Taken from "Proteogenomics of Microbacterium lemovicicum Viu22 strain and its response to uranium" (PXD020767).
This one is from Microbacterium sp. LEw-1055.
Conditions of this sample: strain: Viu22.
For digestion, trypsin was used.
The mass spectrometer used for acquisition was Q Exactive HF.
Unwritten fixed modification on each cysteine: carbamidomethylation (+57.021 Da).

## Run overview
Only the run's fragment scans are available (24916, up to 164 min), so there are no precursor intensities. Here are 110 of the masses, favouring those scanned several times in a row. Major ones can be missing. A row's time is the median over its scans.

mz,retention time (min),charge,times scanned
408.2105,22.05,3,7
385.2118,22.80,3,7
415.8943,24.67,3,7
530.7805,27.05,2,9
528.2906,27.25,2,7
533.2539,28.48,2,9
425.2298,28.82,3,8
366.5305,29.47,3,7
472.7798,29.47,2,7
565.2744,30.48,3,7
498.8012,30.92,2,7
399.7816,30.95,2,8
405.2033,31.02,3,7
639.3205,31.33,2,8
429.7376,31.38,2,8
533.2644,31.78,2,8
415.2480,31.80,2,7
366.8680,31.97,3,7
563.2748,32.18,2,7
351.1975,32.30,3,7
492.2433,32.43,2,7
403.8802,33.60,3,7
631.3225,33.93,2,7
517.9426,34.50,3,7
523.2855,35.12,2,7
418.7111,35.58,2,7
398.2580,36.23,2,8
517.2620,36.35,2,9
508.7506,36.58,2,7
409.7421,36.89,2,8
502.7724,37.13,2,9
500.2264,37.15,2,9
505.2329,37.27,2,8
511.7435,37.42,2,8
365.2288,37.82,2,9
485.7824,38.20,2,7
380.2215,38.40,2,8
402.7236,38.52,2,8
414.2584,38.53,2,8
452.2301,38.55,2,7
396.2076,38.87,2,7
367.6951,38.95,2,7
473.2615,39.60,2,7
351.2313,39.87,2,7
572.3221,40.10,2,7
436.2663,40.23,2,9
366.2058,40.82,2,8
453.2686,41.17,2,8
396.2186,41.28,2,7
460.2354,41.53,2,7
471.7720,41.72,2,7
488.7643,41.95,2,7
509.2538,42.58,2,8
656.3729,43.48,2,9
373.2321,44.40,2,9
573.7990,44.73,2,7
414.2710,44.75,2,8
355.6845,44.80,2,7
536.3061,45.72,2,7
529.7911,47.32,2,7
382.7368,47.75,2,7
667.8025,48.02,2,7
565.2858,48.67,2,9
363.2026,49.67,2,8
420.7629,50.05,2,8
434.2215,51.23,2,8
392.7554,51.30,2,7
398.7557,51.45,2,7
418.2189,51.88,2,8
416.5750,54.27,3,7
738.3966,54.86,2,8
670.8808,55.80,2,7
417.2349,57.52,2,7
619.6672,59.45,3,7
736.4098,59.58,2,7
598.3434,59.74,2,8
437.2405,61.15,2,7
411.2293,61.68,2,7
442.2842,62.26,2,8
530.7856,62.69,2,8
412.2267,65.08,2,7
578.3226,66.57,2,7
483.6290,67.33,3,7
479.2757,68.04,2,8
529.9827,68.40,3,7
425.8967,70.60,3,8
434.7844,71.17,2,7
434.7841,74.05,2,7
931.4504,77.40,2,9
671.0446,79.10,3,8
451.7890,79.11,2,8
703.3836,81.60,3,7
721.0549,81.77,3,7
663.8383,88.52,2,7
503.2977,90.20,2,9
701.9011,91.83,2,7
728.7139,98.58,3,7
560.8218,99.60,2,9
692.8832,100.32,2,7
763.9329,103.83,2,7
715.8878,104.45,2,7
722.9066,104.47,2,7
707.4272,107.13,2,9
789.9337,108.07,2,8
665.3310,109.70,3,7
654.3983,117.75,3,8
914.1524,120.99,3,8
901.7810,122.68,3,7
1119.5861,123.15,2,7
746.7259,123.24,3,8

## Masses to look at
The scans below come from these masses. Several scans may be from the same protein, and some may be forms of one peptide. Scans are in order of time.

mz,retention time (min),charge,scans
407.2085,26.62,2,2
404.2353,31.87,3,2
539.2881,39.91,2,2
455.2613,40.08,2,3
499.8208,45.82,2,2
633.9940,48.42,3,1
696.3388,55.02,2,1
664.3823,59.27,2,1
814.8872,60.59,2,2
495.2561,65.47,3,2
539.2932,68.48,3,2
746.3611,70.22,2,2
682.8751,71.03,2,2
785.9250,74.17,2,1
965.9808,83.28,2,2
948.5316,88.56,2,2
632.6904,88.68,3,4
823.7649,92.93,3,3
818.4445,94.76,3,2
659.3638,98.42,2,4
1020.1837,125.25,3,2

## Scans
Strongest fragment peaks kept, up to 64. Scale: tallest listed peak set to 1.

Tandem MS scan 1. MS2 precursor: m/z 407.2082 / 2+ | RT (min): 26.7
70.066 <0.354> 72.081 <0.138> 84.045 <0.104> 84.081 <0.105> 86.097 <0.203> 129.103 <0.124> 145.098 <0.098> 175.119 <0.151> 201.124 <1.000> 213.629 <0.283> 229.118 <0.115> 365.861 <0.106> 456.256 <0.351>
Proposed sequence: DLEPSPR
Estimated probability: 60%
Other possibilities: something else, probability 40%
Peak labels:
- immonium P, 70.07
- immonium E-H2O, 84.05
- immonium L/I, 86.10
- y1, 175.12
- a2, 201.12
- b2, 229.12
- y4, 456.26

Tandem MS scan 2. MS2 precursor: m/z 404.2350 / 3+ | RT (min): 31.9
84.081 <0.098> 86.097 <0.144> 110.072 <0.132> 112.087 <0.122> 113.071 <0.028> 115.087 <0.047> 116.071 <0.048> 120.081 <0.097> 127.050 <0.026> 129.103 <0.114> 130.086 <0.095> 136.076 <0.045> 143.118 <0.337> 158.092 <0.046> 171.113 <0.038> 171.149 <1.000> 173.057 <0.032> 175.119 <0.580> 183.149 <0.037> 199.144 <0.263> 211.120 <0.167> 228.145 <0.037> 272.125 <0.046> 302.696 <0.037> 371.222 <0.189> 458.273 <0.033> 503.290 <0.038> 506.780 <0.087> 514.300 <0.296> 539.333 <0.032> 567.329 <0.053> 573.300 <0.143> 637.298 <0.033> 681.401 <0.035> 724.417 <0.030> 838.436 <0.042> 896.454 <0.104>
Proposed sequence: VVVGDARPIER
Estimated probability: 90%
Other possibilities: none
Peak labels:
- immonium L/I, 86.10
- immonium R-NH3, 112.09
- y1-NH3, 158.09
- a2, 171.15
- internal-GD, 173.06
- y1, 175.12
- b2, 199.14
- internal-AR, 228.15
- internal-VGD, 272.13
- y6++, 371.22
- y9++, 506.78
- y4, 514.30
- y6-NH3, 724.42
- y8-NH3, 896.45

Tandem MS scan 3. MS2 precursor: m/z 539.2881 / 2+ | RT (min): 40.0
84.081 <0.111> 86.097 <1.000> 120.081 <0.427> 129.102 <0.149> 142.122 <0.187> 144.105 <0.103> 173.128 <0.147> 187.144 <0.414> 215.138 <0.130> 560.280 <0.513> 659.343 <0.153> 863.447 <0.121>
Proposed sequence: LTGFVGGNGAGK
Estimated probability: 90%
Other possibilities: none
Source protein: ABC transporter ATP-binding protein (NS220_03490, A0A147F093, Microbacterium testaceum)
Peak labels:
- immonium K-NH3, 84.08
- immonium L/I, 86.10
- immonium F, 120.08
- y1-H2O, 129.10
- a2, 187.14
- b2, 215.14
- y7, 560.28
- y8, 659.34
- y10, 863.45

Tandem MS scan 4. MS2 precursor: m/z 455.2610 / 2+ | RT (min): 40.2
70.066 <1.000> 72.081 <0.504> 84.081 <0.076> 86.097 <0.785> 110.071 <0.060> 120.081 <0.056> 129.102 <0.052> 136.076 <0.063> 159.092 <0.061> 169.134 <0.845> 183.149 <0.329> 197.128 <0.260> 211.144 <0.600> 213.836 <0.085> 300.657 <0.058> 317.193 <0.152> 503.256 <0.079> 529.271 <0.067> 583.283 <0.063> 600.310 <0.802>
Proposed sequence: IPVPGEARA
Estimated probability: 99%
Other possibilities: none
Peak labels:
- immonium P, 70.07
- immonium V, 72.08
- immonium L/I, 86.10
- internal-PV-CO, 169.13
- a2, 183.15
- internal-PV, 197.13
- b2, 211.14
- y6++, 300.66
- y3, 317.19
- y5, 503.26
- y6-NH3, 583.28
- y6, 600.31

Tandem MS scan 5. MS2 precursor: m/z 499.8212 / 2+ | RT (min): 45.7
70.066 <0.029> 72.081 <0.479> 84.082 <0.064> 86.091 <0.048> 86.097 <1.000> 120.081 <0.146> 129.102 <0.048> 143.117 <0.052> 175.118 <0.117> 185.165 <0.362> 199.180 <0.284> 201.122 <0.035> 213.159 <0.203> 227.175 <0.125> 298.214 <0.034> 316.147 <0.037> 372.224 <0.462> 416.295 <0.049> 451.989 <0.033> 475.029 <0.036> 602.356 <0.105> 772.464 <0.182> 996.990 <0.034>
Proposed sequence: ILAVADKLR
Estimated probability: 99%
Other possibilities: none
Peak labels:
- immonium V, 72.08
- immonium K-NH3, 84.08
- immonium L/I, 86.10
- y1, 175.12
- a2, 199.18
- b2, 227.18
- b3, 298.21
- y3, 416.30
- y5, 602.36
- y7, 772.46

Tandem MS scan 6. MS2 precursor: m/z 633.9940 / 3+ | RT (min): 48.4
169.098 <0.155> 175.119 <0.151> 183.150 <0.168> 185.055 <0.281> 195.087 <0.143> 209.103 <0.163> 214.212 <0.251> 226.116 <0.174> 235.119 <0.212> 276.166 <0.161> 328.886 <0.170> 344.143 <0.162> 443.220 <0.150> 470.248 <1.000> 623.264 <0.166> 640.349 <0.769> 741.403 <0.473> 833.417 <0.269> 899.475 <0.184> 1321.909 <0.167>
Proposed sequence: DDLAAHPLPAGTTGIGHTR
Estimated probability: 90%
Other possibilities: none
Peak labels:
- internal-PA, 169.10
- y1, 175.12
- internal-GH, 195.09
- internal-AH, 209.10
- internal-PAG, 226.12
- internal-HP, 235.12
- y2, 276.17
- b3, 344.14
- y4, 470.25
- y6, 640.35
- y7, 741.40
- b8, 833.42
- y9, 899.48

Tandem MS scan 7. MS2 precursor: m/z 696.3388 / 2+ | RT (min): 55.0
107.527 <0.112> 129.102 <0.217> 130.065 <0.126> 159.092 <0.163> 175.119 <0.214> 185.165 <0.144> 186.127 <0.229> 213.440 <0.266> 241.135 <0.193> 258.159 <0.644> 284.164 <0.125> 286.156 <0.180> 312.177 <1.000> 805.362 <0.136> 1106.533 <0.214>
Proposed sequence: WVTTVSGSFDHR
Estimated probability: 90%
Other possibilities: none
Source protein: Dihydrolipoamide acetyltransferase component of pyruvate dehydrogenase complex (NS220_01815, A0A147F0Z0, Microbacterium testaceum)
Peak labels:
- immonium W, 159.09
- y1, 175.12
- a2, 258.16
- b2, 286.16
- y2, 312.18
- y7, 805.36
- y10, 1106.53

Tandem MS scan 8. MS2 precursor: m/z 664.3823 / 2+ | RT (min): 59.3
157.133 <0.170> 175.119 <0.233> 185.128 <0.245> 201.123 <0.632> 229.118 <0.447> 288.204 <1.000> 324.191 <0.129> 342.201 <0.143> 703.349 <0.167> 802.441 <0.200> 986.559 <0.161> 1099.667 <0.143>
Proposed sequence: EVIALAAEKDLR
Estimated probability: 90%
Other possibilities: none
Peak labels:
- internal-IA-CO, 157.13
- y1, 175.12
- internal-IA, 185.13
- a2, 201.12
- b2, 229.12
- y2, 288.20
- b3-H2O, 324.19
- b3, 342.20
- y7, 802.44
- y9, 986.56

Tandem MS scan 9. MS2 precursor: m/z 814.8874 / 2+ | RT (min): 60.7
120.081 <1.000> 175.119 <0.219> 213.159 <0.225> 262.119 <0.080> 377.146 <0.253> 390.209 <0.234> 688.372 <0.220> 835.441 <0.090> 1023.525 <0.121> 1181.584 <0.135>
Proposed sequence: FNDAGTSTFGQISQR
Estimated probability: 99%
Other possibilities: none
Peak labels:
- immonium F, 120.08
- y1, 175.12
- b2, 262.12
- b3, 377.15
- y3, 390.21
- y6, 688.37
- y7, 835.44
- y9, 1023.53
- y11, 1181.58

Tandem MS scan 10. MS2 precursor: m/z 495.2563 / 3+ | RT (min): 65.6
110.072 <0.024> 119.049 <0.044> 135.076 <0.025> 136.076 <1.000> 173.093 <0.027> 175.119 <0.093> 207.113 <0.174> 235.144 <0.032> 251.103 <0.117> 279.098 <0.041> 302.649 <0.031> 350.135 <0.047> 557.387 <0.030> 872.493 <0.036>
Proposed sequence: YADYVAEDIRIR
Estimated probability: 90%
Other possibilities: none
Peak labels:
- immonium Y, 136.08
- y1, 175.12
- a2, 207.11
- internal-DY-CO, 251.10
- internal-DY, 279.10
- b3, 350.14
- y4, 557.39
- y7, 872.49

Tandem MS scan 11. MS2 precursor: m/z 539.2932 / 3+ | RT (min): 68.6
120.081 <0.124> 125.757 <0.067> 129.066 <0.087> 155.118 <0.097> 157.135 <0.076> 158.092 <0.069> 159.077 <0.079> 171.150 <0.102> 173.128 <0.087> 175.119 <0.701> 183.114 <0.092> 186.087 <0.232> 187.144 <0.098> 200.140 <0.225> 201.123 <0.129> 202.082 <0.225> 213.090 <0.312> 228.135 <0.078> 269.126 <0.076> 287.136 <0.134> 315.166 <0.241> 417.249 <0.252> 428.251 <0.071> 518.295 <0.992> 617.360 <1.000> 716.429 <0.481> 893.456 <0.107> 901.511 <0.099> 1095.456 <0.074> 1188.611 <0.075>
Proposed sequence: ISNIDATGQVVTLER
Estimated probability: 99%
Other possibilities: none
Peak labels:
- y1-NH3, 158.09
- internal-TG, 159.08
- a2, 173.13
- y1, 175.12
- b2-H2O, 183.11
- internal-GQ, 186.09
- internal-NI-CO, 200.14
- b2, 201.12
- internal-SN, 202.08
- internal-NI, 228.14
- y2-NH3, 287.14
- b3, 315.17
- y3, 417.25
- b4, 428.25
- y4, 518.30
- y5, 617.36
- y6, 716.43
- y8, 901.51
- y11, 1188.61

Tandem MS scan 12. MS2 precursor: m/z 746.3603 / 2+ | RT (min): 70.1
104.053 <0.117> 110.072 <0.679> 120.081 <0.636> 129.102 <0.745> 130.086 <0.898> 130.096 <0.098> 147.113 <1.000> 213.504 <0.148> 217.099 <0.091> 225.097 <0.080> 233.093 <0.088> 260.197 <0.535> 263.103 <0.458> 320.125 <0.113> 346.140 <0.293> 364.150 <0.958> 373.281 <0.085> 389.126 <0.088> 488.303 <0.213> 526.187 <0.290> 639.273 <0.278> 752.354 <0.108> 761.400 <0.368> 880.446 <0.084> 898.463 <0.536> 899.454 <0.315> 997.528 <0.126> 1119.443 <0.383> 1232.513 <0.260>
Proposed sequence: FDTMVHSADDILK
Estimated probability: 99%
Other possibilities: none
Peak labels:
- immonium M, 104.05
- immonium H, 110.07
- immonium F, 120.08
- y1-H2O, 129.10
- y1-NH3, 130.09
- y1, 147.11
- internal-HS, 225.10
- internal-TM, 233.09
- y2, 260.20
- b2, 263.10
- b3-H2O, 346.14
- b3, 364.15
- y3, 373.28
- y4, 488.30
- y7, 761.40
- y8-H2O, 880.45
- y8, 898.46
- y9, 997.53
- b10, 1119.44
- b11, 1232.51

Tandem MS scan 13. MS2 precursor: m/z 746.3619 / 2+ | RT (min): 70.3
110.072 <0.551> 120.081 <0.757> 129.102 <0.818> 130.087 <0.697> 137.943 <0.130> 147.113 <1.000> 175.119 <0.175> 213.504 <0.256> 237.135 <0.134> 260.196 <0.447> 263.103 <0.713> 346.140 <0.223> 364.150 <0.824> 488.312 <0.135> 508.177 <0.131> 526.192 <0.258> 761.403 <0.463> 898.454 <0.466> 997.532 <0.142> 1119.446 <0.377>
The same precursor as scan 12 and at about the same time. Recurring here: that scan's b3, b10, y1, y2, y4, y7, y8 and y9.
Proposed sequence: FDTMVHSADDILK
Estimated probability: 99%
Other possibilities: none
Peak labels:
- immonium H, 110.07
- immonium F, 120.08
- y1-H2O, 129.10
- y1-NH3, 130.09
- y1, 147.11
- internal-VH, 237.14
- y2, 260.20
- b2, 263.10
- b3-H2O, 346.14
- b3, 364.15
- y4, 488.31
- y7, 761.40
- y8, 898.45
- y9, 997.53
- b10, 1119.45

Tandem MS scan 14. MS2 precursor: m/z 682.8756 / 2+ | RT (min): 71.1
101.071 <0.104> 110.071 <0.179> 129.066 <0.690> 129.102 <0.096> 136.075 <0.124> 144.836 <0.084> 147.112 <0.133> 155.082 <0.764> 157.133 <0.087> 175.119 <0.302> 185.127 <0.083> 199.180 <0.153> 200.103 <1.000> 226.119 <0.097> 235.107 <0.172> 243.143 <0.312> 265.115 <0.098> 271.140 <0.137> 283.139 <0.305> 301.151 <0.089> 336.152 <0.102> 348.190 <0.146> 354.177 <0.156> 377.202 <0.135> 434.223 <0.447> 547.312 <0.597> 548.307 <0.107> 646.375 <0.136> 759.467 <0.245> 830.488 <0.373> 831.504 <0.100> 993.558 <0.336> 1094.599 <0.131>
Proposed sequence: AGAATYALVIGTEK
Estimated probability: 99%
Other possibilities: none
Peak labels:
- a2, 101.07
- b2, 129.07
- y1-H2O, 129.10
- immonium Y, 136.08
- y1, 147.11
- internal-AL-CO, 157.13
- internal-AL, 185.13
- b3, 200.10
- internal-YA, 235.11
- a4, 243.14
- b4, 271.14
- internal-GAAT, 301.15
- internal-ATY, 336.15
- internal-YAL, 348.19
- b5-H2O, 354.18
- y3, 377.20
- y4, 434.22
- y5, 547.31
- y6, 646.38
- y7, 759.47
- y8, 830.49
- y9, 993.56
- y10, 1094.60

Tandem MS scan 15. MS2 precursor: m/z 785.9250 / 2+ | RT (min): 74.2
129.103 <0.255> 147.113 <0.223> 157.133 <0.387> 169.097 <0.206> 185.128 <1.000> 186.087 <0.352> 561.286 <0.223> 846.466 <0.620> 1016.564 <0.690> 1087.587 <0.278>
Proposed sequence: IAANNAGITALDEGLK
Estimated probability: 90%
Other possibilities: none
Peak labels:
- y1-H2O, 129.10
- y1, 147.11
- a2, 157.13
- b2, 185.13
- internal-AN, 186.09
- y5, 561.29
- y8, 846.47
- y10, 1016.56
- y11, 1087.59

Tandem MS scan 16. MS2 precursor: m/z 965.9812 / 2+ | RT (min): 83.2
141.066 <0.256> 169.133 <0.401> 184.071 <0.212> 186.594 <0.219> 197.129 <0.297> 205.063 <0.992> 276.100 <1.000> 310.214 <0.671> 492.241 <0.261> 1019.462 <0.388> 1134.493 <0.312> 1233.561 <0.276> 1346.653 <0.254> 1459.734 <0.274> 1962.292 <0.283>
Proposed sequence: M[+15.9949]GAPVLLVDGAGNLDESTR
Estimated probability: 90%
Other possibilities: none
Peak labels:
- b2-CH4SO, 141.07
- internal-PV-CO, 169.13
- internal-PV, 197.13
- b2, 205.06
- b3, 276.10
- internal-PVL, 310.21
- y4, 492.24
- y10, 1019.46
- y11, 1134.49
- y12, 1233.56
- y13, 1346.65
- y14, 1459.73

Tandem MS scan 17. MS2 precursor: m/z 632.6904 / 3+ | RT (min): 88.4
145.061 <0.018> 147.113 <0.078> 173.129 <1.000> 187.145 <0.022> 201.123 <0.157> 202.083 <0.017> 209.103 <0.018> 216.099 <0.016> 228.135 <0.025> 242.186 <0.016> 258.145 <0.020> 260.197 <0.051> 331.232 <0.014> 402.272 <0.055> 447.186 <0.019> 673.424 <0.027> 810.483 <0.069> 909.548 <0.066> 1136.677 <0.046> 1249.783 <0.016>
Proposed sequence: SLGSSNTINIVHATVAALK
Estimated probability: 99%
Other possibilities: none
Peak labels:
- internal-GS, 145.06
- y1, 147.11
- a2, 173.13
- b2, 201.12
- internal-SN, 202.08
- internal-HA, 209.10
- internal-NT, 216.10
- internal-IN, 228.14
- y2-H2O, 242.19
- b3, 258.15
- y2, 260.20
- y3, 331.23
- y4, 402.27
- y7, 673.42
- y8, 810.48
- y9, 909.55
- y11, 1136.68

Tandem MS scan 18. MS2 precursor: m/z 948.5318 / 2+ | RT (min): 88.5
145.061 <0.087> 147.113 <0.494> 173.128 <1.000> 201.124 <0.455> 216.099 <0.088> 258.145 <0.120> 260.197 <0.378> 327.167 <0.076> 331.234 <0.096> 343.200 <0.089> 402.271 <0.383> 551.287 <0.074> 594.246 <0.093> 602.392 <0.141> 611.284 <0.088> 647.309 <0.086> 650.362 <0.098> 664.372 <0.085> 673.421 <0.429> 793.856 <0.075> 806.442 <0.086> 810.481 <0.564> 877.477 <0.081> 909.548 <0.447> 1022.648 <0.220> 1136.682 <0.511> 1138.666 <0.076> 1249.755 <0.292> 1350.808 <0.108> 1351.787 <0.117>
The same neutral mass as scan 17, at another charge and at about the same time. Recurring here: that scan's y1, y2, y3, y4, y7, y8, y9 and y11.
Proposed sequence: SLGSSNTINIVHATVAALK
Estimated probability: 99%
Other possibilities: none
Peak labels:
- internal-GS, 145.06
- y1, 147.11
- a2, 173.13
- b2, 201.12
- internal-NT, 216.10
- b3, 258.15
- y2, 260.20
- b4-H2O, 327.17
- y3, 331.23
- internal-ATVA, 343.20
- y4, 402.27
- y6, 602.39
- b7, 647.31
- y7, 673.42
- y8, 810.48
- y9, 909.55
- y10, 1022.65
- y11, 1136.68
- y12, 1249.76
- y13, 1350.81

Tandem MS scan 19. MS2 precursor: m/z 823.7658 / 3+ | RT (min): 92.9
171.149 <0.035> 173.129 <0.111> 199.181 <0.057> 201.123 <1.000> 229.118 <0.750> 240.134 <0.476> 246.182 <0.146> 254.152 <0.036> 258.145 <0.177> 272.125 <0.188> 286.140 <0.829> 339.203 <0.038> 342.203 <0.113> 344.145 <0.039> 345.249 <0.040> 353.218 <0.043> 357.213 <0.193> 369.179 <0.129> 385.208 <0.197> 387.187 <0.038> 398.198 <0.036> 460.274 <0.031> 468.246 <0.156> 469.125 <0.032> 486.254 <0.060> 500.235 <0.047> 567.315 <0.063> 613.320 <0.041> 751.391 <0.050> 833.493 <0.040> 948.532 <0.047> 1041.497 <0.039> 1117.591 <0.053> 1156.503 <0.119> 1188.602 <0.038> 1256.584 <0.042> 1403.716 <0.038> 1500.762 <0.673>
Proposed sequence: DLGVDLGTVVPSGAAGEVTRDDVVK
Estimated probability: 99%
Other possibilities: none
Peak labels:
- y3++, 173.13
- a2, 201.12
- b2, 229.12
- y2, 246.18
- a3, 258.15
- internal-GVD, 272.13
- b3, 286.14
- y3, 345.25
- a4, 357.21
- b4, 385.21
- internal-DLGT, 387.19
- y4, 460.27
- b5, 500.24
- b6, 613.32
- y10, 1117.59
- y14, 1403.72
- y15, 1500.76

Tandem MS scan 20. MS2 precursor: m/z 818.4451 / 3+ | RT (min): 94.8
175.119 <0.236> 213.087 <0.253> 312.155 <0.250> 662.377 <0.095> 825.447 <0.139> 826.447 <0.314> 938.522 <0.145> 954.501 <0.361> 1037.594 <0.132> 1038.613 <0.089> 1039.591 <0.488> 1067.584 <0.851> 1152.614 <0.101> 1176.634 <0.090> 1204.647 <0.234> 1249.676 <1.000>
Proposed sequence: RGGELLAEAGLHPDVLYTSVLSR
Estimated probability: 90%
Other possibilities: none
Peak labels:
- y1, 175.12
- internal-PD, 213.09
- internal-PDV, 312.16
- y6, 662.38
- y7, 825.45
- b8, 826.45
- y8, 938.52
- b10, 954.50
- y9, 1037.59
- a11, 1039.59
- b11, 1067.58
- y10, 1152.61
- b12, 1204.65
- y11, 1249.68

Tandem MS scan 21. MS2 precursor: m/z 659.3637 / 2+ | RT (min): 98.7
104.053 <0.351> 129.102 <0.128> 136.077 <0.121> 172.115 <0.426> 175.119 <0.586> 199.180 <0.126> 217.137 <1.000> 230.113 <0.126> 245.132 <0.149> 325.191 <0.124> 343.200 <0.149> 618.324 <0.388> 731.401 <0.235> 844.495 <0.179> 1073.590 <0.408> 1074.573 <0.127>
Proposed sequence: MISAALLGALSDR
Estimated probability: 90%
Other possibilities: none
Peak labels:
- immonium M, 104.05
- y1, 175.12
- a2, 217.14
- internal-SAA, 230.11
- b2, 245.13
- internal-ISAA, 343.20
- y6, 618.32
- y7, 731.40
- y8, 844.50
- y11, 1073.59

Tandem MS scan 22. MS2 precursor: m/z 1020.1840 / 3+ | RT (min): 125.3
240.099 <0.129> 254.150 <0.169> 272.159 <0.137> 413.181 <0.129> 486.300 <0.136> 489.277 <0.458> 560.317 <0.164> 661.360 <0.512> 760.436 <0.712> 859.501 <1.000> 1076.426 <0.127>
Proposed sequence: VATITPIEGEPWEQEYDQIVVTAGAVSR
Estimated probability: 90%
Other possibilities: none
Peak labels:
- b3-H2O, 254.15
- b3, 272.16
- internal-EPW, 413.18
- b5, 486.30
- y5, 489.28
- y6, 560.32
- y7, 661.36
- y8, 760.44
- y9, 859.50

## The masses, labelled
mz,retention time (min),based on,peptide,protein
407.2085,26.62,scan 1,DLEPSPR (uncertain),-
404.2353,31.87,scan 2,VVVGDARPIER,-
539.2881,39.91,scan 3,LTGFVGGNGAGK,ABC transporter ATP-binding protein (A0A147F093)
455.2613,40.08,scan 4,IPVPGEARA,-
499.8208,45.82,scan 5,ILAVADKLR,-
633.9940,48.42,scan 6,DDLAAHPLPAGTTGIGHTR,-
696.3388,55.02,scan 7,WVTTVSGSFDHR,Dihydrolipoamide acetyltransferase component of pyruvate dehydrogenase complex (A0A147F0Z0)
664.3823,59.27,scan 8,EVIALAAEKDLR,-
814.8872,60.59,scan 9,FNDAGTSTFGQISQR,-
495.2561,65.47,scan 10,YADYVAEDIRIR,-
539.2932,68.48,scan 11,ISNIDATGQVVTLER,-
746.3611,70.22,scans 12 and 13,FDTMVHSADDILK,-
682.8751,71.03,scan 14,AGAATYALVIGTEK,-
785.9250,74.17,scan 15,IAANNAGITALDEGLK,-
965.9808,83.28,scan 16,M[+15.9949]GAPVLLVDGAGNLDESTR,-
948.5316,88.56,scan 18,SLGSSNTINIVHATVAALK,-
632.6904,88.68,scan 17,SLGSSNTINIVHATVAALK,-
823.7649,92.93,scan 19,DLGVDLGTVVPSGAAGEVTRDDVVK,-
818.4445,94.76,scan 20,RGGELLAEAGLHPDVLYTSVLSR,-
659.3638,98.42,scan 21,MISAALLGALSDR,-
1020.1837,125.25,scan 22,VATITPIEGEPWEQEYDQIVVTAGAVSR,-